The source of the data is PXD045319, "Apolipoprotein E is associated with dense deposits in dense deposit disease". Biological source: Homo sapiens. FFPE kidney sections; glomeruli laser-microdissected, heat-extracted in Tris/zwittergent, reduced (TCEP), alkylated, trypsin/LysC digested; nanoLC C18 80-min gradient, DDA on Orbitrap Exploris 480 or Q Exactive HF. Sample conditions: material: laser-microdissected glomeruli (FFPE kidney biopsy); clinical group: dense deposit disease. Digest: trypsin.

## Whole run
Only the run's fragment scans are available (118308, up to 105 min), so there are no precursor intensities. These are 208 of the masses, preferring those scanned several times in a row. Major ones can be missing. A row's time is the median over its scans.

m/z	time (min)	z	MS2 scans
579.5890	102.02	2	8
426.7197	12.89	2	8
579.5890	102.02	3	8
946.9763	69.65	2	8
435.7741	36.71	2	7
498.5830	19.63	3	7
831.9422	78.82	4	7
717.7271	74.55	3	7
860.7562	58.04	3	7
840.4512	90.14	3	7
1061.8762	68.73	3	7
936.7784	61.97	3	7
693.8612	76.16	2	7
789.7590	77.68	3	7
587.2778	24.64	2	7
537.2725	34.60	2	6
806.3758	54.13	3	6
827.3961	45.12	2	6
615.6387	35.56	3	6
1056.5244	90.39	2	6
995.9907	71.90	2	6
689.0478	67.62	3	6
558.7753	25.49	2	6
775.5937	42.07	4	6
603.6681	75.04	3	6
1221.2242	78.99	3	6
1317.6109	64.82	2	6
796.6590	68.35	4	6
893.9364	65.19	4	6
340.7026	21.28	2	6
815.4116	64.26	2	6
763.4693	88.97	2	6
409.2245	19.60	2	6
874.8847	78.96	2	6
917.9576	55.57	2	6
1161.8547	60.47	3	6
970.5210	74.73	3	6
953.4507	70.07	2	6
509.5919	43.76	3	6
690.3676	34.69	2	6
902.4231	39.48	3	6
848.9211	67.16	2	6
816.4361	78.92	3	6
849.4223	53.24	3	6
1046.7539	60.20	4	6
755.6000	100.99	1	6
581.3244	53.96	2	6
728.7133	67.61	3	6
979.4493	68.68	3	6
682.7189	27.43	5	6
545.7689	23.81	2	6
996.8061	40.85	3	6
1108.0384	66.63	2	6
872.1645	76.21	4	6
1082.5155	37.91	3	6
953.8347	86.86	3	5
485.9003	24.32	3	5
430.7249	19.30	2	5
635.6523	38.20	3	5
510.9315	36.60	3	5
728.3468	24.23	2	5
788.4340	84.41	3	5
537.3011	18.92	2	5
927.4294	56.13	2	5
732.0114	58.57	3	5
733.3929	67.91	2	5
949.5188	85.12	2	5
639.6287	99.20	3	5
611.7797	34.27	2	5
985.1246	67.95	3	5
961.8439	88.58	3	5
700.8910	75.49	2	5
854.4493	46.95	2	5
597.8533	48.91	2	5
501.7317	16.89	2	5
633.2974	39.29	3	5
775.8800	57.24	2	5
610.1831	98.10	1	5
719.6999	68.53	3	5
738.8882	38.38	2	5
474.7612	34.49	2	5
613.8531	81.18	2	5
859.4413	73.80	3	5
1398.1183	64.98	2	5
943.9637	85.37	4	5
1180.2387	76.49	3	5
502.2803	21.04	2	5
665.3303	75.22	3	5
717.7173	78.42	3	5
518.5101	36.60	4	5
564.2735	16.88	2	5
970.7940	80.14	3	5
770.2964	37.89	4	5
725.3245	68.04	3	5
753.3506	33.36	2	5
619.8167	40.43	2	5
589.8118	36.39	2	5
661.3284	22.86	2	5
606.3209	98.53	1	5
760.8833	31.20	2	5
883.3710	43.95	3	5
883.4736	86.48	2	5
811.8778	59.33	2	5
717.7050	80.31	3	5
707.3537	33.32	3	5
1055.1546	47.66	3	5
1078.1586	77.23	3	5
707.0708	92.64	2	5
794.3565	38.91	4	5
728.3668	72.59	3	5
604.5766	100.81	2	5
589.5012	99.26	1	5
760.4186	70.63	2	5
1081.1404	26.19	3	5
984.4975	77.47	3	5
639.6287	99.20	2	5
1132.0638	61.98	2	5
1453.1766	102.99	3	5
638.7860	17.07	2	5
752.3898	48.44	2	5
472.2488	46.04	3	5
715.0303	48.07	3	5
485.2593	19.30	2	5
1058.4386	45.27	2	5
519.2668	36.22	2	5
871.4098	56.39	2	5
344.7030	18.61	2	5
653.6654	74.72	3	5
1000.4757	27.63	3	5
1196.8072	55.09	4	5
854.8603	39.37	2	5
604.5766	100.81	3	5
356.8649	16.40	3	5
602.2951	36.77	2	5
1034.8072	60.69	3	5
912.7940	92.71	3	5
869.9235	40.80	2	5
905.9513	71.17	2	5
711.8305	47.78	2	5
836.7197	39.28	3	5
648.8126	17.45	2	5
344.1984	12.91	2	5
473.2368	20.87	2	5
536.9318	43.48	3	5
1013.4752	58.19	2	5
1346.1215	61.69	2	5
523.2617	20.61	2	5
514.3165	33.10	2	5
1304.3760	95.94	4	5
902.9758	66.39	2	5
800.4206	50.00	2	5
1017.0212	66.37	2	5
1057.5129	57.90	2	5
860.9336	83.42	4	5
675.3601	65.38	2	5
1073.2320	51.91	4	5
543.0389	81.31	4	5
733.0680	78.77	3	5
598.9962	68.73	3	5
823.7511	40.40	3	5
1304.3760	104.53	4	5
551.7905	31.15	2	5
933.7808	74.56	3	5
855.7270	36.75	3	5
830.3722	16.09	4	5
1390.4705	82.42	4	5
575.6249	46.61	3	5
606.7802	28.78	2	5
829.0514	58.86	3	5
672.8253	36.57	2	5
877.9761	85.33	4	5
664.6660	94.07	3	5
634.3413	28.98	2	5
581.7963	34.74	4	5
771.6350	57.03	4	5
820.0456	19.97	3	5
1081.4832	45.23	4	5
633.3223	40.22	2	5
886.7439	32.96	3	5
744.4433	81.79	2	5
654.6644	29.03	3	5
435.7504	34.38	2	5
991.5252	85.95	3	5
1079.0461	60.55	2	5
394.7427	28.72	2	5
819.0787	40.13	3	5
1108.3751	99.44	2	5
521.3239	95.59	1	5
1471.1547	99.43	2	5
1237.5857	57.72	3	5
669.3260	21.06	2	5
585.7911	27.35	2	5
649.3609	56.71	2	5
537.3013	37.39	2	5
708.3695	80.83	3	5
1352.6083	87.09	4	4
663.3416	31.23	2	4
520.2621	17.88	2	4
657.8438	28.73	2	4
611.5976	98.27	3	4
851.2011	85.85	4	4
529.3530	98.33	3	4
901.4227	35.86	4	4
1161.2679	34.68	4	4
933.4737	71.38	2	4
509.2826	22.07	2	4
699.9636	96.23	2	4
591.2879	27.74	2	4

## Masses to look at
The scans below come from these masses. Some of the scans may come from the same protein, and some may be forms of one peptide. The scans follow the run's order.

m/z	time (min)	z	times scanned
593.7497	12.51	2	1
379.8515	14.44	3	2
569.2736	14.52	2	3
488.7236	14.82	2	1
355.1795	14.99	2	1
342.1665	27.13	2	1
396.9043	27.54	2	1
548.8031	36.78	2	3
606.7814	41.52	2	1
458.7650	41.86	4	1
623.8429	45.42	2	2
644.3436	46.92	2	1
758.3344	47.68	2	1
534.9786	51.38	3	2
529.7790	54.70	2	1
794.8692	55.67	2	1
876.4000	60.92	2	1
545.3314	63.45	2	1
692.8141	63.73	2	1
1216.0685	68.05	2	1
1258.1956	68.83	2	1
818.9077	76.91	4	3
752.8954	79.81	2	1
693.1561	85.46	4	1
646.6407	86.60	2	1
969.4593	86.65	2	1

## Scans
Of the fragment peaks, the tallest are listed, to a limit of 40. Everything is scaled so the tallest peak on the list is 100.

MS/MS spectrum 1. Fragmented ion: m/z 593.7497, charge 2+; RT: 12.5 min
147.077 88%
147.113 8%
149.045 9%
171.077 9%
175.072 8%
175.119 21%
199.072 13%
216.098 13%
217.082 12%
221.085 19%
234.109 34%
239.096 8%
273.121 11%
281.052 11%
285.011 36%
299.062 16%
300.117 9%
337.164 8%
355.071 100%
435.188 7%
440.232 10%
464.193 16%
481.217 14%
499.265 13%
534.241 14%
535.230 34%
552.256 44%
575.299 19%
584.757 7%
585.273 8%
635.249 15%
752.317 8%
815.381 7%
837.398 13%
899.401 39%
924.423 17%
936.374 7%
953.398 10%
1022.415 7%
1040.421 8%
Sequences that fit:
  QSHGAAPCSGGSQ	almost certain, 99%
Protein: Protein S100-A7 (S100A7, P31151) (or a close relative)
Ion assignments:
147.077 88% = y1
147.113 8% = unknown
149.045 9% = unknown
171.077 9% = unknown
175.072 8% = unknown
175.119 21% = unknown
199.072 13% = b2-NH3
216.098 13% = b2
217.082 12% = y2-NH3
221.085 19% = unknown
234.109 34% = y2
239.096 8% = unknown
273.121 11% = y3-H2O
281.052 11% = unknown
285.011 36% = unknown
299.062 16% = unknown
300.117 9% = unknown
337.164 8% = internal-HGAA
355.071 100% = unknown
435.188 7% = y5
440.232 10% = unknown
464.193 16% = b5-NH3
481.217 14% = b5
499.265 13% = unknown
534.241 14% = b6-H2O
535.230 34% = b6-NH3
552.256 44% = b6
575.299 19% = unknown
584.757 7% = unknown
585.273 8% = unknown
635.249 15% = y7
752.317 8% = b8
815.381 7% = unknown
837.398 13% = unknown
899.401 39% = unknown
924.423 17% = unknown
936.374 7% = b11-NH3
953.398 10% = b11
1022.415 7% = b12-H2O
1040.421 8% = b12

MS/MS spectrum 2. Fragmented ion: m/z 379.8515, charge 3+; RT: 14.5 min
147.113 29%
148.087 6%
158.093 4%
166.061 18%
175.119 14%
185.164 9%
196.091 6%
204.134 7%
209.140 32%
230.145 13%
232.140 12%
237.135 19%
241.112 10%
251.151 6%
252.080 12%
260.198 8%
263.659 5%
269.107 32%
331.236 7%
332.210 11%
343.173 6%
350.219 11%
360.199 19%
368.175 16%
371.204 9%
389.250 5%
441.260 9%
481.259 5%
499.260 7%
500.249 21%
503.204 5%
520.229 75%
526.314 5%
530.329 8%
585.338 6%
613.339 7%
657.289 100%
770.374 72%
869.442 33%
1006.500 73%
Sequences that fit:
  MHVLHC(cam)QGR	almost certain, 99%
Protein: Complement component C7 (C7, P10643)
Ion assignments:
147.113 29% = unknown
148.087 6% = unknown
158.093 4% = y1-NH3
166.061 18% = unknown
175.119 14% = y1
185.164 9% = unknown
196.091 6% = unknown
204.134 7% = unknown
209.140 32% = internal-HV-CO
230.145 13% = unknown
232.140 12% = y2
237.135 19% = internal-HV
241.112 10% = a2
251.151 6% = internal-LH
252.080 12% = unknown
260.198 8% = unknown
263.659 5% = unknown
269.107 32% = b2
331.236 7% = unknown
332.210 11% = unknown
343.173 6% = y3-NH3
350.219 11% = internal-HVL
360.199 19% = y3
368.175 16% = b3
371.204 9% = unknown
389.250 5% = unknown
441.260 9% = unknown
481.259 5% = b4
499.260 7% = unknown
500.249 21% = unknown
503.204 5% = y4-NH3
520.229 75% = y4
526.314 5% = unknown
530.329 8% = unknown
585.338 6% = unknown
613.339 7% = unknown
657.289 100% = y5
770.374 72% = y6
869.442 33% = y7
1006.500 73% = y8

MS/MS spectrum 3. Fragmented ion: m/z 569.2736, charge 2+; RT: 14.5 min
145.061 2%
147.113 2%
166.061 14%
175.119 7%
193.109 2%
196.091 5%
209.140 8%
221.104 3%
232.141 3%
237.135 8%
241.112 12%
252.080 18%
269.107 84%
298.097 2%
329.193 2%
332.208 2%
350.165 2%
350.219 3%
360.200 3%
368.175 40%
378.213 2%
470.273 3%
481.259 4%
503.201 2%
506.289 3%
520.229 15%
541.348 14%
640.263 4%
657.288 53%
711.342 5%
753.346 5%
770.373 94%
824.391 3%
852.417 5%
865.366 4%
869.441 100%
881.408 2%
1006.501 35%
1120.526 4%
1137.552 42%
Same neutral mass as scan 2, in a different charge state and at about the same time. Shared peaks include that scan's y1, y2, y3, y4, y5, y6, y7 and y8.
Sequences that fit:
  MHVLHC(cam)QGR	almost certain, 99%
Protein: Complement component C7 (C7, P10643)
Ion assignments:
145.061 2% = unknown
147.113 2% = unknown
166.061 14% = unknown
175.119 7% = y1
193.109 2% = unknown
196.091 5% = unknown
209.140 8% = internal-HV-CO
221.104 3% = unknown
232.141 3% = y2
237.135 8% = internal-HV
241.112 12% = a2
252.080 18% = unknown
269.107 84% = b2
298.097 2% = internal-HC(cam)
329.193 2% = unknown
332.208 2% = unknown
350.165 2% = b3-H2O
350.219 3% = internal-HVL
360.200 3% = y3
368.175 40% = b3
378.213 2% = unknown
470.273 3% = unknown
481.259 4% = b4
503.201 2% = y4-NH3
506.289 3% = unknown
520.229 15% = y4
541.348 14% = unknown
640.263 4% = y5-NH3
657.288 53% = y5
711.342 5% = unknown
753.346 5% = y6-NH3
770.373 94% = y6
824.391 3% = unknown
852.417 5% = y7-NH3
865.366 4% = unknown
869.441 100% = y7
881.408 2% = unknown
1006.501 35% = y8
1120.526 4% = unknown
1137.552 42% = unknown

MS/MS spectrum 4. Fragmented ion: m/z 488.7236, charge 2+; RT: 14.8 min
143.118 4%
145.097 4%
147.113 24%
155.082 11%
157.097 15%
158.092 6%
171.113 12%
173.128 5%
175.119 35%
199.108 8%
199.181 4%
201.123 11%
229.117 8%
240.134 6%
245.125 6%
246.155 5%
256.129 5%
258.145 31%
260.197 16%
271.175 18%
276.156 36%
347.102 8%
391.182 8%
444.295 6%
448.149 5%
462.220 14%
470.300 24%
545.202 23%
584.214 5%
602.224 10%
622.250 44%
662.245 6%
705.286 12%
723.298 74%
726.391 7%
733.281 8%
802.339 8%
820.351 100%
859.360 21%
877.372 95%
Sequences that fit:
  VGPTC(cam)ADEK	almost certain, 99%
Protein: Agrin (AGRN, O00468)
Ion assignments:
143.118 4% = unknown
145.097 4% = unknown
147.113 24% = y1
155.082 11% = internal-GP
157.097 15% = b2
158.092 6% = unknown
171.113 12% = internal-PT-CO
173.128 5% = unknown
175.119 35% = unknown
199.108 8% = internal-PT
199.181 4% = unknown
201.123 11% = unknown
229.117 8% = unknown
240.134 6% = unknown
245.125 6% = unknown
246.155 5% = unknown
256.129 5% = internal-GPT
258.145 31% = y2-H2O
260.197 16% = unknown
271.175 18% = unknown
276.156 36% = y2
347.102 8% = internal-C(cam)AD
391.182 8% = y3
444.295 6% = unknown
448.149 5% = internal-TC(cam)AD
462.220 14% = y4
470.300 24% = unknown
545.202 23% = internal-PTC(cam)AD
584.214 5% = unknown
602.224 10% = unknown
622.250 44% = y5
662.245 6% = unknown
705.286 12% = y6-H2O
723.298 74% = y6
726.391 7% = unknown
733.281 8% = unknown
802.339 8% = y7-H2O
820.351 100% = y7
859.360 21% = y8-H2O
877.372 95% = y8

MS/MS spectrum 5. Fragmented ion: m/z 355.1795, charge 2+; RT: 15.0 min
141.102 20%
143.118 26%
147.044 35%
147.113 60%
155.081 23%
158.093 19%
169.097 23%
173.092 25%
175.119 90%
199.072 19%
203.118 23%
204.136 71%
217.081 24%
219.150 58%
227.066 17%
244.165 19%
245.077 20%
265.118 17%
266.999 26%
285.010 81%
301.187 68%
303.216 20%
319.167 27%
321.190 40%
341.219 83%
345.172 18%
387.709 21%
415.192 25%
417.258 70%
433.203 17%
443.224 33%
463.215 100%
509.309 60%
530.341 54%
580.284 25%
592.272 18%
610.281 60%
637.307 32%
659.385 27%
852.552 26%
Sequences that fit:
  VFSGDGK	almost certain, 99%
Protein: Complement component C7 (C7, P10643)
Ion assignments:
141.102 20% = unknown
143.118 26% = unknown
147.044 35% = unknown
147.113 60% = y1
155.081 23% = unknown
158.093 19% = unknown
169.097 23% = unknown
173.092 25% = unknown
175.119 90% = unknown
199.072 19% = unknown
203.118 23% = unknown
204.136 71% = y2
217.081 24% = unknown
219.150 58% = a2
227.066 17% = unknown
244.165 19% = unknown
245.077 20% = unknown
265.118 17% = unknown
266.999 26% = unknown
285.010 81% = unknown
301.187 68% = unknown
303.216 20% = unknown
319.167 27% = y3
321.190 40% = unknown
341.219 83% = unknown
345.172 18% = unknown
387.709 21% = unknown
415.192 25% = unknown
417.258 70% = unknown
433.203 17% = unknown
443.224 33% = unknown
463.215 100% = y5
509.309 60% = unknown
530.341 54% = unknown
580.284 25% = unknown
592.272 18% = y6-H2O
610.281 60% = y6
637.307 32% = unknown
659.385 27% = unknown
852.552 26% = unknown

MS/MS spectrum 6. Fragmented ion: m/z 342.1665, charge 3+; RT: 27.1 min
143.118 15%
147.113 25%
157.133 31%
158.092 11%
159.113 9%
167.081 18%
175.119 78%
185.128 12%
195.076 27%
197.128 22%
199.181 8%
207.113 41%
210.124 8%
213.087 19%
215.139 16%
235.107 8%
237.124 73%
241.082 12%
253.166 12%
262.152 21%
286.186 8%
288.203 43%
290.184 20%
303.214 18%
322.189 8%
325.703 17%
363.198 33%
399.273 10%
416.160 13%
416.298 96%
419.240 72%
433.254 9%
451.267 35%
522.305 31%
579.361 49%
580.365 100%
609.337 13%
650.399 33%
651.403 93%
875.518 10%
Sequences that fit:
  DYHFVTSR	highly likely, 90%
Protein: Disks large homolog 1 (DLG1, Q12959)
Ion assignments:
143.118 15% = unknown
147.113 25% = unknown
157.133 31% = unknown
158.092 11% = y1-NH3
159.113 9% = unknown
167.081 18% = unknown
175.119 78% = y1
185.128 12% = unknown
195.076 27% = unknown
197.128 22% = unknown
199.181 8% = unknown
207.113 41% = unknown
210.124 8% = unknown
213.087 19% = unknown
215.139 16% = unknown
235.107 8% = unknown
237.124 73% = unknown
241.082 12% = unknown
253.166 12% = unknown
262.152 21% = y2
286.186 8% = unknown
288.203 43% = unknown
290.184 20% = unknown
303.214 18% = unknown
322.189 8% = unknown
325.703 17% = unknown
363.198 33% = y3
399.273 10% = unknown
416.160 13% = b3
416.298 96% = unknown
419.240 72% = unknown
433.254 9% = unknown
451.267 35% = unknown
522.305 31% = unknown
579.361 49% = unknown
580.365 100% = unknown
609.337 13% = y5
650.399 33% = unknown
651.403 93% = unknown
875.518 10% = unknown

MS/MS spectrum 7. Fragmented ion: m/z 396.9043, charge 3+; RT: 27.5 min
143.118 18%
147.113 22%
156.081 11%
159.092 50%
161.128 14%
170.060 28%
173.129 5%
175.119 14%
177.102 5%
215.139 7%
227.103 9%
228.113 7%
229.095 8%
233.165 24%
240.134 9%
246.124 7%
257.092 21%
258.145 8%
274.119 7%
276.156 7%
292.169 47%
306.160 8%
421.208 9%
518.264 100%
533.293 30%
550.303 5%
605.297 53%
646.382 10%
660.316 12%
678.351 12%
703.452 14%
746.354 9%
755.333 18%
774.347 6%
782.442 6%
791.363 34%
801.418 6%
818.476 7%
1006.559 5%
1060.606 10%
Sequences that fit:
  KLEDGPK(me)FLK	less likely, 30%
  KLEDGPKFLK(me)	less likely, 10%
Too few site-determining ions to place the modification firmly.
Protein: Elongation factor 1-alpha 1 (EEF1A1, P68104) (or a close relative), if the peptide is right
Ion assignments (top candidate):
143.118 18% = unknown
147.113 22% = y1
156.081 11% = unknown
159.092 50% = unknown
161.128 14% = unknown
170.060 28% = unknown
173.129 5% = unknown
175.119 14% = unknown
177.102 5% = unknown
215.139 7% = unknown
227.103 9% = unknown
228.113 7% = unknown
229.095 8% = unknown
233.165 24% = unknown
240.134 9% = unknown
246.124 7% = unknown
257.092 21% = unknown
258.145 8% = unknown
274.119 7% = unknown
276.156 7% = unknown
292.169 47% = unknown
306.160 8% = unknown
421.208 9% = unknown
518.264 100% = unknown
533.293 30% = unknown
550.303 5% = unknown
605.297 53% = unknown
646.382 10% = unknown
660.316 12% = unknown
678.351 12% = unknown
703.452 14% = y6
746.354 9% = unknown
755.333 18% = unknown
774.347 6% = unknown
782.442 6% = b7
791.363 34% = unknown
801.418 6% = unknown
818.476 7% = y7
1006.559 5% = unknown
1060.606 10% = y9

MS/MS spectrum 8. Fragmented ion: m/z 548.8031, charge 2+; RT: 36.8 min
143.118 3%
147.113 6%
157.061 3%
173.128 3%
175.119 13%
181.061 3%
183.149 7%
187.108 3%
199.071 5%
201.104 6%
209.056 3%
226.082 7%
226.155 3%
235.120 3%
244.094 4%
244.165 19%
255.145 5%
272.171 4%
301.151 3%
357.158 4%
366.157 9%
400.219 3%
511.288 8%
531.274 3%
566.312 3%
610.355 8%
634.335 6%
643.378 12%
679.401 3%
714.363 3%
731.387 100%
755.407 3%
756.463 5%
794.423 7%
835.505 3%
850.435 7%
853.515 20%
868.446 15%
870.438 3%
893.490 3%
Sequences that fit:
  ENPLTQAVPK	almost certain, 99%
Protein: Complement component C7 (C7, P10643)
Ion assignments:
143.118 3% = unknown
147.113 6% = y1
157.061 3% = unknown
173.128 3% = unknown
175.119 13% = unknown
181.061 3% = unknown
183.149 7% = unknown
187.108 3% = unknown
199.071 5% = unknown
201.104 6% = unknown
209.056 3% = unknown
226.082 7% = b2-H2O
226.155 3% = y2-H2O
235.120 3% = unknown
244.094 4% = b2
244.165 19% = y2
255.145 5% = unknown
272.171 4% = unknown
301.151 3% = internal-TQA
357.158 4% = unknown
366.157 9% = unknown
400.219 3% = internal-TQAV
511.288 8% = internal-PLTQA
531.274 3% = unknown
566.312 3% = unknown
610.355 8% = internal-PLTQAV
634.335 6% = unknown
643.378 12% = y6
679.401 3% = unknown
714.363 3% = unknown
731.387 100% = unknown
755.407 3% = unknown
756.463 5% = y7
794.423 7% = unknown
835.505 3% = y8-H2O
850.435 7% = unknown
853.515 20% = y8
868.446 15% = unknown
870.438 3% = unknown
893.490 3% = unknown

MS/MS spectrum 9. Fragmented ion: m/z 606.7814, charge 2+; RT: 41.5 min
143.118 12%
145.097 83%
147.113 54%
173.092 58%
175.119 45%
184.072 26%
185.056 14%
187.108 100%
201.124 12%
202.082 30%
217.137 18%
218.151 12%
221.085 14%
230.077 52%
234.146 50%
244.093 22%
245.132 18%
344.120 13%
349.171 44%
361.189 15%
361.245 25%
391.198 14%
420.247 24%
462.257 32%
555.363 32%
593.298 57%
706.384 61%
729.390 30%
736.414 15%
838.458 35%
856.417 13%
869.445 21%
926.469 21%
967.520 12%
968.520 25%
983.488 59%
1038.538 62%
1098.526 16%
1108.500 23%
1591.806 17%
Sequences that fit:
  NDGGYLMIDSK	almost certain, 99%
Protein: Desmoglein-3 (DSG3, P32926)
Ion assignments:
143.118 12% = unknown
145.097 83% = unknown
147.113 54% = y1
173.092 58% = unknown
175.119 45% = unknown
184.072 26% = unknown
185.056 14% = unknown
187.108 100% = unknown
201.124 12% = unknown
202.082 30% = a2
217.137 18% = unknown
218.151 12% = unknown
221.085 14% = unknown
230.077 52% = b2
234.146 50% = y2
244.093 22% = unknown
245.132 18% = unknown
344.120 13% = b4
349.171 44% = y3
361.189 15% = unknown
361.245 25% = unknown
391.198 14% = internal-GGYL
420.247 24% = unknown
462.257 32% = y4
555.363 32% = unknown
593.298 57% = y5
706.384 61% = y6
729.390 30% = unknown
736.414 15% = unknown
838.458 35% = unknown
856.417 13% = unknown
869.445 21% = y7
926.469 21% = y8
967.520 12% = unknown
968.520 25% = unknown
983.488 59% = y9
1038.538 62% = unknown
1098.526 16% = y10
1108.500 23% = unknown
1591.806 17% = unknown

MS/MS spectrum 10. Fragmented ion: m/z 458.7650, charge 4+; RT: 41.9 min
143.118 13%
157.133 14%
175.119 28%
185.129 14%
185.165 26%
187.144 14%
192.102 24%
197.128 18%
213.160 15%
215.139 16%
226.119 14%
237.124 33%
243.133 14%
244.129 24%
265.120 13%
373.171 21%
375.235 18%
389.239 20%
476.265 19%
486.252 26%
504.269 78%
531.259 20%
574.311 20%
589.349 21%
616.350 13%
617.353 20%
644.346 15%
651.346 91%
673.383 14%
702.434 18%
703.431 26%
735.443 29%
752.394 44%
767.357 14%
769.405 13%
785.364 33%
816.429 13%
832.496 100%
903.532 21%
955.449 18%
Sequences that fit:
  MQK(me)EITALAPSIM(ox)KIK	less likely, 35%
Protein: Putative beta-actin-like protein 3 (POTEKP, Q9BYX7), if the peptide is right
Ion assignments:
143.118 13% = unknown
157.133 14% = unknown
175.119 28% = unknown
185.129 14% = unknown
185.165 26% = unknown
187.144 14% = unknown
192.102 24% = unknown
197.128 18% = unknown
213.160 15% = unknown
215.139 16% = unknown
226.119 14% = unknown
237.124 33% = unknown
243.133 14% = unknown
244.129 24% = unknown
265.120 13% = unknown
373.171 21% = unknown
375.235 18% = unknown
389.239 20% = unknown
476.265 19% = unknown
486.252 26% = unknown
504.269 78% = unknown
531.259 20% = b4
574.311 20% = unknown
589.349 21% = unknown
616.350 13% = a5
617.353 20% = unknown
644.346 15% = b5
651.346 91% = unknown
673.383 14% = unknown
702.434 18% = unknown
703.431 26% = unknown
735.443 29% = y6
752.394 44% = unknown
767.357 14% = unknown
769.405 13% = unknown
785.364 33% = unknown
816.429 13% = b7
832.496 100% = y7
903.532 21% = y8
955.449 18% = unknown

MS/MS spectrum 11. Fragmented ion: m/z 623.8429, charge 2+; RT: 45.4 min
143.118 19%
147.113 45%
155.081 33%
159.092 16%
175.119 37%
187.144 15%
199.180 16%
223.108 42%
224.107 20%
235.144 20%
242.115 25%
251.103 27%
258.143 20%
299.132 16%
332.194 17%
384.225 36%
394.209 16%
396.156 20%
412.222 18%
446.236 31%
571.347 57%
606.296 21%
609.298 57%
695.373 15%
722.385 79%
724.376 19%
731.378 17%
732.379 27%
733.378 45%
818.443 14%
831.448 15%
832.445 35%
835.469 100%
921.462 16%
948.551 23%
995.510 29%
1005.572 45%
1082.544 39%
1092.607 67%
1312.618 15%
Sequences that fit:
  GPSGLLLYNGQK	almost certain, 99%
Protein: Agrin (AGRN, O00468)
Ion assignments:
143.118 19% = unknown
147.113 45% = y1
155.081 33% = b2
159.092 16% = unknown
175.119 37% = unknown
187.144 15% = unknown
199.180 16% = unknown
223.108 42% = unknown
224.107 20% = b3-H2O
235.144 20% = unknown
242.115 25% = b3
251.103 27% = unknown
258.143 20% = y2-NH3
299.132 16% = b4
332.194 17% = y3
384.225 36% = a5
394.209 16% = b5-H2O
396.156 20% = unknown
412.222 18% = b5
446.236 31% = y4
571.347 57% = unknown
606.296 21% = unknown
609.298 57% = y5
695.373 15% = unknown
722.385 79% = y6
724.376 19% = unknown
731.378 17% = unknown
732.379 27% = unknown
733.378 45% = unknown
818.443 14% = y7-NH3
831.448 15% = unknown
832.445 35% = unknown
835.469 100% = y7
921.462 16% = unknown
948.551 23% = y8
995.510 29% = unknown
1005.572 45% = y9
1082.544 39% = unknown
1092.607 67% = y10
1312.618 15% = unknown

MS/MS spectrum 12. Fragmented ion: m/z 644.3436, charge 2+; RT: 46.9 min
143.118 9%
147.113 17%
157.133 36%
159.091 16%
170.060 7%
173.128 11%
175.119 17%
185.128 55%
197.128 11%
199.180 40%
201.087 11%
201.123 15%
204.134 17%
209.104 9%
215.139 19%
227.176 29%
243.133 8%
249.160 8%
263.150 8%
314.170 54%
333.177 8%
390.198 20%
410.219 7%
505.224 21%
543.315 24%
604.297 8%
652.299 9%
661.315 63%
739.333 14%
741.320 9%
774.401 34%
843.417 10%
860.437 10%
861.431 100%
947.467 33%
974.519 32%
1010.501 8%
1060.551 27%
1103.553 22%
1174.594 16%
Sequences that fit:
  LAEISLGVDGEGK	almost certain, 99%
Protein: Desmoglein-3 (DSG3, P32926)
Ion assignments:
143.118 9% = unknown
147.113 17% = y1
157.133 36% = a2
159.091 16% = unknown
170.060 7% = unknown
173.128 11% = internal-IS-CO
175.119 17% = unknown
185.128 55% = b2
197.128 11% = unknown
199.180 40% = unknown
201.087 11% = internal-AE
201.123 15% = internal-IS
204.134 17% = y2
209.104 9% = unknown
215.139 19% = internal-EI-CO
227.176 29% = unknown
243.133 8% = internal-EI
249.160 8% = unknown
263.150 8% = unknown
314.170 54% = b3
333.177 8% = y3
390.198 20% = y4
410.219 7% = unknown
505.224 21% = y5
543.315 24% = unknown
604.297 8% = y6
652.299 9% = unknown
661.315 63% = y7
739.333 14% = unknown
741.320 9% = unknown
774.401 34% = y8
843.417 10% = y9-H2O
860.437 10% = unknown
861.431 100% = y9
947.467 33% = unknown
974.519 32% = y10
1010.501 8% = unknown
1060.551 27% = unknown
1103.553 22% = y11
1174.594 16% = y12

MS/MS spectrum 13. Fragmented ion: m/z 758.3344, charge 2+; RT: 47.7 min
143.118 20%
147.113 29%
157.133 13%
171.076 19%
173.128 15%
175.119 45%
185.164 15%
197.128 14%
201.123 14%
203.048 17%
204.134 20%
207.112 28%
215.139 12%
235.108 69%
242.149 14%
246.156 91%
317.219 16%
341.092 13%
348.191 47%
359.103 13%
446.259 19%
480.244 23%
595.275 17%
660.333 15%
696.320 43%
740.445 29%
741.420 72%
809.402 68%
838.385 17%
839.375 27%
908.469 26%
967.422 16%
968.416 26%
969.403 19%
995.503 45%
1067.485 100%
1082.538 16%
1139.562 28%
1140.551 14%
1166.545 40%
Sequences that fit:
  ESC(cam)GSSVLTDFEGK	almost certain, 99%
Protein: Zinc finger protein 185 (ZNF185, O15231)
Ion assignments:
143.118 20% = unknown
147.113 29% = y1
157.133 13% = unknown
171.076 19% = unknown
173.128 15% = unknown
175.119 45% = unknown
185.164 15% = unknown
197.128 14% = unknown
201.123 14% = unknown
203.048 17% = unknown
204.134 20% = y2
207.112 28% = unknown
215.139 12% = unknown
235.108 69% = unknown
242.149 14% = unknown
246.156 91% = unknown
317.219 16% = unknown
341.092 13% = unknown
348.191 47% = unknown
359.103 13% = b3-H2O
446.259 19% = unknown
480.244 23% = y4
595.275 17% = y5
660.333 15% = unknown
696.320 43% = y6
740.445 29% = unknown
741.420 72% = unknown
809.402 68% = y7
838.385 17% = unknown
839.375 27% = unknown
908.469 26% = y8
967.422 16% = unknown
968.416 26% = unknown
969.403 19% = unknown
995.503 45% = y9
1067.485 100% = unknown
1082.538 16% = y10
1139.562 28% = y11
1140.551 14% = unknown
1166.545 40% = unknown

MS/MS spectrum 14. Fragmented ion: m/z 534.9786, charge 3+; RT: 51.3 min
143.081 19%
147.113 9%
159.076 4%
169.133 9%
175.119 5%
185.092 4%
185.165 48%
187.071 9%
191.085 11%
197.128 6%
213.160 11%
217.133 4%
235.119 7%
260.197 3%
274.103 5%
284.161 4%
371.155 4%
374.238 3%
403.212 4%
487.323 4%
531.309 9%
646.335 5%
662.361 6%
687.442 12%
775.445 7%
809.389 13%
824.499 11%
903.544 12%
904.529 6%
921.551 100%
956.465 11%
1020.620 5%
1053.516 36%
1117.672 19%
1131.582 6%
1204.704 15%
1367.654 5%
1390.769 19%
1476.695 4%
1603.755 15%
Sequences that fit:
  VLGESPVPHTVLNLK	almost certain, 99%
Protein: a variant or close relative of Agrin (AGRN, O00468)
Ion assignments:
143.081 19% = unknown
147.113 9% = y1
159.076 4% = internal-GE-CO
169.133 9% = internal-PV-CO
175.119 5% = unknown
185.092 4% = internal-SP
185.165 48% = a2
187.071 9% = internal-GE
191.085 11% = unknown
197.128 6% = internal-PV
213.160 11% = b2
217.133 4% = unknown
235.119 7% = internal-PH
260.197 3% = y2
274.103 5% = internal-GES
284.161 4% = internal-SPV
371.155 4% = internal-GESP
374.238 3% = y3
403.212 4% = unknown
487.323 4% = y4
531.309 9% = unknown
646.335 5% = unknown
662.361 6% = internal-PHTVLN
687.442 12% = y6
775.445 7% = unknown
809.389 13% = unknown
824.499 11% = y7
903.544 12% = y8-H2O
904.529 6% = y8-NH3
921.551 100% = y8
956.465 11% = unknown
1020.620 5% = y9
1053.516 36% = unknown
1117.672 19% = y10
1131.582 6% = unknown
1204.704 15% = y11
1367.654 5% = unknown
1390.769 19% = y13
1476.695 4% = unknown
1603.755 15% = unknown
Probable co-eluting peptide: SMQGFPFYDKPMR (3+, m/z 535.25): y1 175.119 | y3 403.212 | y4 531.309 | y5 646.335 | y7 956.465 | y8 1053.516

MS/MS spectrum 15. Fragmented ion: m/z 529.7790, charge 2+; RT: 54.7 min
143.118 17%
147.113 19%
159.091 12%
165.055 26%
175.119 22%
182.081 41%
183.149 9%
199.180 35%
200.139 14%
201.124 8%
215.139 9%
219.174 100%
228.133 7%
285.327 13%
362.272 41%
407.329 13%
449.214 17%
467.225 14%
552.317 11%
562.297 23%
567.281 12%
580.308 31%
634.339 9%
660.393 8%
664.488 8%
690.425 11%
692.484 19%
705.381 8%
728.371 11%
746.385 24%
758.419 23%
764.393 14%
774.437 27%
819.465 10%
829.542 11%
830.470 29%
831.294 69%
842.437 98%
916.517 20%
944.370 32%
Sequences that fit:
  ELSHLPSLY	almost certain, 99%
Protein: Complement component C7 (C7, P10643)
Ion assignments:
143.118 17% = unknown
147.113 19% = unknown
159.091 12% = unknown
165.055 26% = unknown
175.119 22% = unknown
182.081 41% = y1
183.149 9% = unknown
199.180 35% = unknown
200.139 14% = unknown
201.124 8% = unknown
215.139 9% = a2
219.174 100% = unknown
228.133 7% = unknown
285.327 13% = unknown
362.272 41% = unknown
407.329 13% = unknown
449.214 17% = b4-H2O
467.225 14% = b4
552.317 11% = a5
562.297 23% = b5-H2O
567.281 12% = unknown
580.308 31% = b5
634.339 9% = unknown
660.393 8% = unknown
664.488 8% = unknown
690.425 11% = unknown
692.484 19% = unknown
705.381 8% = unknown
728.371 11% = unknown
746.385 24% = b7-H2O
758.419 23% = unknown
764.393 14% = b7
774.437 27% = unknown
819.465 10% = unknown
829.542 11% = unknown
830.470 29% = unknown
831.294 69% = unknown
842.437 98% = unknown
916.517 20% = unknown
944.370 32% = unknown

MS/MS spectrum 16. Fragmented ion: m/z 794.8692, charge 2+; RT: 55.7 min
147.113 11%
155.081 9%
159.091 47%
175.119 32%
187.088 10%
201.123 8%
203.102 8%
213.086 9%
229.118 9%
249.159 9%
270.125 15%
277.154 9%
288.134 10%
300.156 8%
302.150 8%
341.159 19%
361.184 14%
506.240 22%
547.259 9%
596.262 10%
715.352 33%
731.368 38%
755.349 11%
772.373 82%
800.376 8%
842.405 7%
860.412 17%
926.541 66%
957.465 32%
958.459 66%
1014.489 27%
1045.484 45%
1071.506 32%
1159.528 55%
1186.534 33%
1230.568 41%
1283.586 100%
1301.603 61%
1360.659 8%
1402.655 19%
Sequences that fit:
  WTAANSWGPAWGER	almost certain, 99%
Protein: Tubulointerstitial nephritis antigen-like (TINAGL1, Q9GZM7)
Ion assignments:
147.113 11% = unknown
155.081 9% = internal-GP
159.091 47% = immonium W
175.119 32% = y1
187.088 10% = unknown
201.123 8% = unknown
203.102 8% = unknown
213.086 9% = unknown
229.118 9% = unknown
249.159 9% = unknown
270.125 15% = b2-H2O
277.154 9% = unknown
288.134 10% = b2
300.156 8% = unknown
302.150 8% = unknown
341.159 19% = b3-H2O
361.184 14% = y3
506.240 22% = unknown
547.259 9% = y4
596.262 10% = unknown
715.352 33% = y6
731.368 38% = unknown
755.349 11% = y7-NH3
772.373 82% = y7
800.376 8% = unknown
842.405 7% = unknown
860.412 17% = unknown
926.541 66% = unknown
957.465 32% = unknown
958.459 66% = y8
1014.489 27% = unknown
1045.484 45% = y9
1071.506 32% = unknown
1159.528 55% = y10
1186.534 33% = unknown
1230.568 41% = y11
1283.586 100% = y12-H2O
1301.603 61% = y12
1360.659 8% = unknown
1402.655 19% = y13

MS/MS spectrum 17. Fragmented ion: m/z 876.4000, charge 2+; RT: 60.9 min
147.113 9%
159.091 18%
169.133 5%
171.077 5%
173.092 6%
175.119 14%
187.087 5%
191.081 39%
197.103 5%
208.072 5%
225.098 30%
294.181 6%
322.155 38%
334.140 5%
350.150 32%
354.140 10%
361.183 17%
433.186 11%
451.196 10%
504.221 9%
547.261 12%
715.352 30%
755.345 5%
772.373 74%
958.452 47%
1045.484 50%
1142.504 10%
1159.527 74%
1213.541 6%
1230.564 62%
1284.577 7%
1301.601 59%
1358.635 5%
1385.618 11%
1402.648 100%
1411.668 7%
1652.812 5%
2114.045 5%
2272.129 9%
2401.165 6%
Compared with scan 16, this peptide measures about 163.06 Da heavier. Recurring here: that scan's y6, y7, y8, y9, y10, y11, y12 and y13. Shifted by that mass: that scan's b2 to 451.196 (b3 here).
Sequences that fit:
  YWTAANSWGPAWGER	almost certain, 99%
Protein: Tubulointerstitial nephritis antigen-like (TINAGL1, Q9GZM7)
Ion assignments:
147.113 9% = unknown
159.091 18% = immonium W
169.133 5% = unknown
171.077 5% = unknown
173.092 6% = internal-TA
175.119 14% = y1
187.087 5% = unknown
191.081 39% = unknown
197.103 5% = unknown
208.072 5% = unknown
225.098 30% = unknown
294.181 6% = unknown
322.155 38% = a2
334.140 5% = unknown
350.150 32% = b2
354.140 10% = unknown
361.183 17% = y3
433.186 11% = b3-H2O
451.196 10% = b3
504.221 9% = b4-H2O
547.261 12% = y4
715.352 30% = y6
755.345 5% = y7-NH3
772.373 74% = y7
958.452 47% = y8
1045.484 50% = y9
1142.504 10% = y10-NH3
1159.527 74% = y10
1213.541 6% = y11-NH3
1230.564 62% = y11
1284.577 7% = y12-NH3
1301.601 59% = y12
1358.635 5% = unknown
1385.618 11% = y13-NH3
1402.648 100% = y13
1411.668 7% = unknown
1652.812 5% = unknown
2114.045 5% = unknown
2272.129 9% = unknown
2401.165 6% = unknown

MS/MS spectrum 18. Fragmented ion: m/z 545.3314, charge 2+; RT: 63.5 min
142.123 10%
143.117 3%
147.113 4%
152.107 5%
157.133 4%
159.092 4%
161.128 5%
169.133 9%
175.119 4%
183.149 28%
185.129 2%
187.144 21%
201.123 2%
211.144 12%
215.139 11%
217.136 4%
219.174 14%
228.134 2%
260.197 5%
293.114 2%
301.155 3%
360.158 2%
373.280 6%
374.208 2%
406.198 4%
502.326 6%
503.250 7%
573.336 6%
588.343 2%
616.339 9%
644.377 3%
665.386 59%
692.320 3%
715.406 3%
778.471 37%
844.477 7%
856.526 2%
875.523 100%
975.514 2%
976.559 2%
Sequences that fit:
  LTPLYELVK(me)	highly likely, 90%
Protein: Complement component C7 (C7, P10643)
Ion assignments:
142.123 10% = unknown
143.117 3% = y1-H2O
147.113 4% = unknown
152.107 5% = unknown
157.133 4% = unknown
159.092 4% = unknown
161.128 5% = y1
169.133 9% = unknown
175.119 4% = unknown
183.149 28% = internal-PL-CO
185.129 2% = unknown
187.144 21% = a2
201.123 2% = unknown
211.144 12% = internal-PL
215.139 11% = b2
217.136 4% = unknown
219.174 14% = unknown
228.134 2% = unknown
260.197 5% = y2
293.114 2% = internal-YE
301.155 3% = unknown
360.158 2% = unknown
373.280 6% = y3
374.208 2% = internal-PLY
406.198 4% = internal-LYE
502.326 6% = y4
503.250 7% = internal-PLYE
573.336 6% = unknown
588.343 2% = b5
616.339 9% = unknown
644.377 3% = unknown
665.386 59% = y5
692.320 3% = unknown
715.406 3% = internal-PLYELV
778.471 37% = y6
844.477 7% = unknown
856.526 2% = unknown
875.523 100% = y7
975.514 2% = unknown
976.559 2% = unknown

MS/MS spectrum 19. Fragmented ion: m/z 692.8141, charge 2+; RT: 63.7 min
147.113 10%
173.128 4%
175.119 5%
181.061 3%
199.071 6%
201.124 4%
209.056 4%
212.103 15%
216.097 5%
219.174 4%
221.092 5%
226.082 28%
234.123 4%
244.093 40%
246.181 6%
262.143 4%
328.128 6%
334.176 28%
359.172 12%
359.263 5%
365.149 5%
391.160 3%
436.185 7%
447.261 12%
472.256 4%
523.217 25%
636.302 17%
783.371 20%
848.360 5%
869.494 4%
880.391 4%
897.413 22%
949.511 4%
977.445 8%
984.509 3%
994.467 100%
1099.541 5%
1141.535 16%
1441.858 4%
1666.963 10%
Sequences that fit:
  ENFPNFLSACDK	almost certain, 99%
Protein: Protein S100-A7 (S100A7, P31151) (or a close relative)
Ion assignments:
147.113 10% = y1
173.128 4% = internal-LS-CO
175.119 5% = unknown
181.061 3% = unknown
199.071 6% = unknown
201.124 4% = internal-LS
209.056 4% = unknown
212.103 15% = internal-PN
216.097 5% = a2
219.174 4% = unknown
221.092 5% = unknown
226.082 28% = b2-H2O
234.123 4% = unknown
244.093 40% = b2
246.181 6% = unknown
262.143 4% = y2
328.128 6% = unknown
334.176 28% = unknown
359.172 12% = internal-NFP
359.263 5% = unknown
365.149 5% = y3
391.160 3% = b3
436.185 7% = y4
447.261 12% = unknown
472.256 4% = internal-PNFL
523.217 25% = y5
636.302 17% = y6
783.371 20% = y7
848.360 5% = unknown
869.494 4% = unknown
880.391 4% = y8-NH3
897.413 22% = y8
949.511 4% = unknown
977.445 8% = y9-NH3
984.509 3% = unknown
994.467 100% = y9
1099.541 5% = unknown
1141.535 16% = y10
1441.858 4% = unknown
1666.963 10% = unknown

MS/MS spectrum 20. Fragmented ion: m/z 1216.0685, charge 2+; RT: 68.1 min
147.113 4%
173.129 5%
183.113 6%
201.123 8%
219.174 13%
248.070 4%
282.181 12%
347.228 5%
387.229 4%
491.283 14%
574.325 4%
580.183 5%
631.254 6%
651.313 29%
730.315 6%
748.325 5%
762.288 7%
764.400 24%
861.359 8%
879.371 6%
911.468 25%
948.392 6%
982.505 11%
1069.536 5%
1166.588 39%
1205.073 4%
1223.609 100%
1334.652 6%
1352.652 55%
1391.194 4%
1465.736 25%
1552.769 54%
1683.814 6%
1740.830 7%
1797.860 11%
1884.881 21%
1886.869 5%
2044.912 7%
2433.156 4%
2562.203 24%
Sequences that fit:
  VTVSC(cam)SGGMSLEGPSAFLC(cam)GSSLK	almost certain, 99%
Protein: Complement component C7 (C7, P10643)
Ion assignments:
147.113 4% = y1
173.129 5% = a2
183.113 6% = b2-H2O
201.123 8% = b2
219.174 13% = unknown
248.070 4% = internal-SC(cam)
282.181 12% = b3-H2O
347.228 5% = y3
387.229 4% = unknown
491.283 14% = y5
574.325 4% = unknown
580.183 5% = unknown
631.254 6% = unknown
651.313 29% = y6
730.315 6% = b8-H2O
748.325 5% = b8
762.288 7% = unknown
764.400 24% = y7
861.359 8% = b9-H2O
879.371 6% = b9
911.468 25% = y8
948.392 6% = b10-H2O
982.505 11% = y9
1069.536 5% = y10
1166.588 39% = y11
1205.073 4% = unknown
1223.609 100% = y12
1334.652 6% = y13-H2O
1352.652 55% = y13
1391.194 4% = unknown
1465.736 25% = y14
1552.769 54% = y15
1683.814 6% = y16
1740.830 7% = y17
1797.860 11% = y18
1884.881 21% = y19
1886.869 5% = unknown
2044.912 7% = y20
2433.156 4% = unknown
2562.203 24% = unknown

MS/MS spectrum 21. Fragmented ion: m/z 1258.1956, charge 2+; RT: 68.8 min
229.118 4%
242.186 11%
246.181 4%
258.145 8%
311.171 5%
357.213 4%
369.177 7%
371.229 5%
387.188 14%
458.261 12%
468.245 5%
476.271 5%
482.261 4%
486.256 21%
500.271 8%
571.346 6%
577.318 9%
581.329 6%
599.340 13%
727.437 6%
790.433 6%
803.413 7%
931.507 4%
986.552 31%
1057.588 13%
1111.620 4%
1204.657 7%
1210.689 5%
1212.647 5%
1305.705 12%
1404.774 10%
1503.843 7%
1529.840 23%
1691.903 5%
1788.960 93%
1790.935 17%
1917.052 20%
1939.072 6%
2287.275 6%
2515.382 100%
Sequences that fit:
  VETGVLKPGMVVTFAPVNVTTEVK	almost certain, 99%
Protein: Elongation factor 1-alpha 1 (EEF1A1, P68104) (or a close relative)
Ion assignments:
229.118 4% = b2
242.186 11% = internal-LK
246.181 4% = y2
258.145 8% = internal-TGV
311.171 5% = internal-PVN
357.213 4% = y3-H2O
369.177 7% = b4-H2O
371.229 5% = internal-TGVL
387.188 14% = b4
458.261 12% = y4-H2O
468.245 5% = b5-H2O
476.271 5% = y4
482.261 4% = unknown
486.256 21% = b5
500.271 8% = unknown
571.346 6% = a6
577.318 9% = y5
581.329 6% = b6-H2O
599.340 13% = b6
727.437 6% = b7
790.433 6% = y7
803.413 7% = unknown
931.507 4% = unknown
986.552 31% = y9
1057.588 13% = y10
1111.620 4% = b11
1204.657 7% = y11
1210.689 5% = b12
1212.647 5% = unknown
1305.705 12% = y12
1404.774 10% = y13
1503.843 7% = y14
1529.840 23% = b15
1691.903 5% = y16
1788.960 93% = y17
1790.935 17% = unknown
1917.052 20% = y18
1939.072 6% = b19
2287.275 6% = y22
2515.382 100% = prec

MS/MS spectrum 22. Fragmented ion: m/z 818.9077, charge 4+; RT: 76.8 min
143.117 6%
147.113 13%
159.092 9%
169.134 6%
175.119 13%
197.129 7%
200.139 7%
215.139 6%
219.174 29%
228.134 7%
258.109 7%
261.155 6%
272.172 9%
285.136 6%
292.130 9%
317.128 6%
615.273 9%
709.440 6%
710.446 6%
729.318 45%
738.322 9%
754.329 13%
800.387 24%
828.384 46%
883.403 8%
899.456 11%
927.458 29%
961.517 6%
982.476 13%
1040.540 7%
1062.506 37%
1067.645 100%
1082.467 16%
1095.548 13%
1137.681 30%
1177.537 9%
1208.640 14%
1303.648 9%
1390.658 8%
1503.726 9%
Sequences that fit:
  REEEANVVLTGTVEEILNVDPVQHTYSCK	highly likely, 90%
Protein: Agrin (AGRN, O00468)
Ion assignments:
143.117 6% = unknown
147.113 13% = y1
159.092 9% = unknown
169.134 6% = internal-PV-CO
175.119 13% = unknown
197.129 7% = internal-PV
200.139 7% = internal-LN-CO
215.139 6% = internal-LT
219.174 29% = unknown
228.134 7% = internal-LN
258.109 7% = unknown
261.155 6% = unknown
272.172 9% = unknown
285.136 6% = unknown
292.130 9% = y5-H2O(2+)
317.128 6% = unknown
615.273 9% = b5
709.440 6% = unknown
710.446 6% = unknown
729.318 45% = b6
738.322 9% = y6
754.329 13% = unknown
800.387 24% = y14-NH3(2+)
828.384 46% = b7
883.403 8% = unknown
899.456 11% = a8
927.458 29% = b8
961.517 6% = unknown
982.476 13% = unknown
1040.540 7% = b9
1062.506 37% = y9
1067.645 100% = unknown
1082.467 16% = unknown
1095.548 13% = unknown
1137.681 30% = unknown
1177.537 9% = y10
1208.640 14% = unknown
1303.648 9% = unknown
1390.658 8% = y12
1503.726 9% = y13

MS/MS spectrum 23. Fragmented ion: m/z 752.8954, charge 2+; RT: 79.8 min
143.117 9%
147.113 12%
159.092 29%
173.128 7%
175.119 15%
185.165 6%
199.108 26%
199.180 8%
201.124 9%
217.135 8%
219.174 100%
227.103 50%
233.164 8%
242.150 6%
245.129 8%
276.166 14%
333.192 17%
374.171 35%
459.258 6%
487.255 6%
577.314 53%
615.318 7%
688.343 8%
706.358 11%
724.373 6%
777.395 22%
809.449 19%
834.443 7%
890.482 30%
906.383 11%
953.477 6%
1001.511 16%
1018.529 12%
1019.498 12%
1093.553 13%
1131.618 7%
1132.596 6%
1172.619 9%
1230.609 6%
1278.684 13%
Sequences that fit:
  PEFLQLAEPFWK	almost certain, 99%
Protein: Complement component C7 (C7, P10643)
Ion assignments:
143.117 9% = unknown
147.113 12% = y1
159.092 29% = immonium W
173.128 7% = unknown
175.119 15% = unknown
185.165 6% = unknown
199.108 26% = a2
199.180 8% = unknown
201.124 9% = unknown
217.135 8% = internal-PF-CO
219.174 100% = unknown
227.103 50% = b2
233.164 8% = unknown
242.150 6% = internal-LQ
245.129 8% = internal-PF
276.166 14% = unknown
333.192 17% = y2
374.171 35% = b3
459.258 6% = a4
487.255 6% = b4
577.314 53% = y4
615.318 7% = b5
688.343 8% = y5-H2O
706.358 11% = y5
724.373 6% = unknown
777.395 22% = y6
809.449 19% = unknown
834.443 7% = unknown
890.482 30% = y7
906.383 11% = unknown
953.477 6% = unknown
1001.511 16% = y8-NH3
1018.529 12% = y8
1019.498 12% = unknown
1093.553 13% = unknown
1131.618 7% = y9
1132.596 6% = unknown
1172.619 9% = unknown
1230.609 6% = unknown
1278.684 13% = y10

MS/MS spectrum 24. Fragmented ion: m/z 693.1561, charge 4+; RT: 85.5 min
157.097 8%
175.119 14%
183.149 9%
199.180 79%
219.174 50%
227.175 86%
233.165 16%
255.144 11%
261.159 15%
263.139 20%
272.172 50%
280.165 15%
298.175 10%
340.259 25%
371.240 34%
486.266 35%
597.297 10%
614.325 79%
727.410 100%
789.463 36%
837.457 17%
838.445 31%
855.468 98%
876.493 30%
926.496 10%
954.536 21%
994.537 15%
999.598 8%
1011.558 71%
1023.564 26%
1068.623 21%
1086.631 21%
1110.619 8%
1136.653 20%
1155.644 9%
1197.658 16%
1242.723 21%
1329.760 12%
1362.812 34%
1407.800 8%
Sequences that fit:
  LLLFSPSVVHLGVPLSVGVQLQDVPR	almost certain, 99%
Protein: Complement C4-A (C4A, P0C0L4) (or a close relative)
Ion assignments:
157.097 8% = internal-GV
175.119 14% = y1
183.149 9% = unknown
199.180 79% = a2
219.174 50% = unknown
227.175 86% = b2
233.165 16% = internal-LF-CO
255.144 11% = y2-NH3
261.159 15% = internal-LF
263.139 20% = unknown
272.172 50% = y2
280.165 15% = internal-PLS-H2O
298.175 10% = internal-PLS
340.259 25% = b3
371.240 34% = y3
486.266 35% = y4
597.297 10% = y5-NH3
614.325 79% = y5
727.410 100% = y6
789.463 36% = unknown
837.457 17% = y7-H2O
838.445 31% = y7-NH3
855.468 98% = y7
876.493 30% = unknown
926.496 10% = unknown
954.536 21% = y8
994.537 15% = y9-NH3
999.598 8% = unknown
1011.558 71% = y9
1023.564 26% = unknown
1068.623 21% = unknown
1086.631 21% = unknown
1110.619 8% = y10
1136.653 20% = unknown
1155.644 9% = unknown
1197.658 16% = y11
1242.723 21% = unknown
1329.760 12% = unknown
1362.812 34% = b13
1407.800 8% = y13

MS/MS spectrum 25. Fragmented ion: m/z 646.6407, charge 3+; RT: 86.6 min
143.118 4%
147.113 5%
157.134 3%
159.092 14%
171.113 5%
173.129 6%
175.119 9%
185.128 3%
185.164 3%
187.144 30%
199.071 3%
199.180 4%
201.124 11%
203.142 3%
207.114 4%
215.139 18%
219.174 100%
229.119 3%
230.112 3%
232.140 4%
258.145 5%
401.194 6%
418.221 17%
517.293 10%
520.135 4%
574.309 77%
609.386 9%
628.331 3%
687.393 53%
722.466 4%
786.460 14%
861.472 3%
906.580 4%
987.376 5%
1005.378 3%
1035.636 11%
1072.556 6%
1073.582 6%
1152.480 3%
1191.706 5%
Sequences that fit:
  GVN(deam)EC(cam)DIESFVLGVWGR	highly likely, 90%
Protein: Tubulointerstitial nephritis antigen-like (TINAGL1, Q9GZM7)
Ion assignments:
143.118 4% = internal-LG-CO
147.113 5% = unknown
157.134 3% = unknown
159.092 14% = immonium W
171.113 5% = internal-LG
173.129 6% = unknown
175.119 9% = y1
185.128 3% = unknown
185.164 3% = unknown
187.144 30% = unknown
199.071 3% = unknown
199.180 4% = unknown
201.124 11% = internal-DI-CO
203.142 3% = unknown
207.114 4% = unknown
215.139 18% = unknown
219.174 100% = unknown
229.119 3% = internal-DI
230.112 3% = unknown
232.140 4% = y2
258.145 5% = unknown
401.194 6% = y3-NH3
418.221 17% = y3
517.293 10% = y4
520.135 4% = internal-N(deam)EC(cam)D
574.309 77% = y5
609.386 9% = unknown
628.331 3% = unknown
687.393 53% = y6
722.466 4% = unknown
786.460 14% = y7
861.472 3% = unknown
906.580 4% = unknown
987.376 5% = b9-H2O
1005.378 3% = b9
1035.636 11% = unknown
1072.556 6% = unknown
1073.582 6% = unknown
1152.480 3% = unknown
1191.706 5% = unknown

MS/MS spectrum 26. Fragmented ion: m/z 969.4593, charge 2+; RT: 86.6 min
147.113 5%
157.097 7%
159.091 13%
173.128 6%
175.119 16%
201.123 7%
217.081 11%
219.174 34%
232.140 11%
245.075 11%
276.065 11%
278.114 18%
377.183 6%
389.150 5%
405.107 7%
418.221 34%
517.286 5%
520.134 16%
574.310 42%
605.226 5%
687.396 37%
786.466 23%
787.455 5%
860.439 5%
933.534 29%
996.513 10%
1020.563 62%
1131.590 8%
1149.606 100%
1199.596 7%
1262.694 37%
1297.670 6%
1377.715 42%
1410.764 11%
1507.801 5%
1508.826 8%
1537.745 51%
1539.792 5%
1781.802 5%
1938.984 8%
The same neutral mass as scan 25, in a different charge state and at about the same time. Recurring here: that scan's y1, y2, y3, y4, y5, y6 and y7.
Sequences that fit:
  GVN(deam)EC(cam)DIESFVLGVWGR	highly likely, 95%
Protein: Tubulointerstitial nephritis antigen-like (TINAGL1, Q9GZM7)
Ion assignments:
147.113 5% = unknown
157.097 7% = b2
159.091 13% = immonium W
173.128 6% = unknown
175.119 16% = y1
201.123 7% = unknown
217.081 11% = internal-ES
219.174 34% = unknown
232.140 11% = y2
245.075 11% = internal-N(deam)E
276.065 11% = internal-C(cam)D
278.114 18% = unknown
377.183 6% = unknown
389.150 5% = internal-C(cam)DI
405.107 7% = internal-N(deam)EC(cam)
418.221 34% = y3
517.286 5% = y4
520.134 16% = internal-N(deam)EC(cam)D
574.310 42% = y5
605.226 5% = unknown
687.396 37% = y6
786.466 23% = y7
787.455 5% = unknown
860.439 5% = unknown
933.534 29% = y8
996.513 10% = unknown
1020.563 62% = y9
1131.590 8% = y10-H2O
1149.606 100% = y10
1199.596 7% = unknown
1262.694 37% = y11
1297.670 6% = unknown
1377.715 42% = y12
1410.764 11% = unknown
1507.801 5% = unknown
1508.826 8% = unknown
1537.745 51% = y13
1539.792 5% = unknown
1781.802 5% = y15
1938.984 8% = unknown

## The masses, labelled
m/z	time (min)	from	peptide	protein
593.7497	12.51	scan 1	QSHGAAPCSGGSQ	S100A7 (or a close relative)
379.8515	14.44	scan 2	MHVLHC(cam)QGR	C7
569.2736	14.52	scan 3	MHVLHC(cam)QGR	C7
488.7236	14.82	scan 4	VGPTC(cam)ADEK	AGRN
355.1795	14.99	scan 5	VFSGDGK	C7
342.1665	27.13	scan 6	DYHFVTSR	DLG1
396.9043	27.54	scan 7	KLEDGPK(me)FLK (only a guess)	EEF1A1 (or a close relative), if the peptide is right
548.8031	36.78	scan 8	ENPLTQAVPK	C7
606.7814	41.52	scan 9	NDGGYLMIDSK	DSG3
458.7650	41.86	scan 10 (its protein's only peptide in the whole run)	MQK(me)EITALAPSIM(ox)KIK (only a guess)	POTEKP, if the peptide is right (rests on one peptide)
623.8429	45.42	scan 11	GPSGLLLYNGQK	AGRN
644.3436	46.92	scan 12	LAEISLGVDGEGK	DSG3
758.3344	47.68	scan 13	ESC(cam)GSSVLTDFEGK	ZNF185
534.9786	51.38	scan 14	VLGESPVPHTVLNLK	a variant or close relative of AGRN
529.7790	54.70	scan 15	ELSHLPSLY	C7
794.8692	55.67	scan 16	WTAANSWGPAWGER	TINAGL1
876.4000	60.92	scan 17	YWTAANSWGPAWGER	TINAGL1
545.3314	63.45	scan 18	LTPLYELVK(me)	C7
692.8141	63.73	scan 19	ENFPNFLSACDK	S100A7 (or a close relative)
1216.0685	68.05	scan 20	VTVSC(cam)SGGMSLEGPSAFLC(cam)GSSLK	C7
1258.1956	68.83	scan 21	VETGVLKPGMVVTFAPVNVTTEVK	EEF1A1 (or a close relative)
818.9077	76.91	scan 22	REEEANVVLTGTVEEILNVDPVQHTYSCK	AGRN
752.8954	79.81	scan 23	PEFLQLAEPFWK	C7
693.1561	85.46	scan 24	LLLFSPSVVHLGVPLSVGVQLQDVPR	C4A (or a close relative)
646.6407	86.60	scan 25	GVN(deam)EC(cam)DIESFVLGVWGR	TINAGL1
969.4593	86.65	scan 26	GVN(deam)EC(cam)DIESFVLGVWGR	TINAGL1

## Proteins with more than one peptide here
- Scans 1 and 19: 2 peptides of Protein S100-A7 (S100A7, P31151). These scans cover residues 38-49 and 89-101 of its 101 residues. Each could also come from a close relative.
- Scans 2, 3, 5, 8, 15, 18, 20 and 23: 7 peptides of Complement component C7 (C7, P10643). These scans cover residues 168-174, 267-287, 421-429, 655-678, 692-701 and 745-753 of its 843 residues.
- Scans 4, 11, 14 and 22: 4 peptides of Agrin (AGRN, O00468) or of its close relatives.
- Scans 9 and 12: 2 peptides of Desmoglein-3 (DSG3, P32926). These scans cover residues 430-440 and 856-868 of its 999 residues.
- Scans 16, 17, 25 and 26: 3 peptides of Tubulointerstitial nephritis antigen-like (TINAGL1, Q9GZM7). These scans cover residues 420-434 and 442-458 of its 467 residues.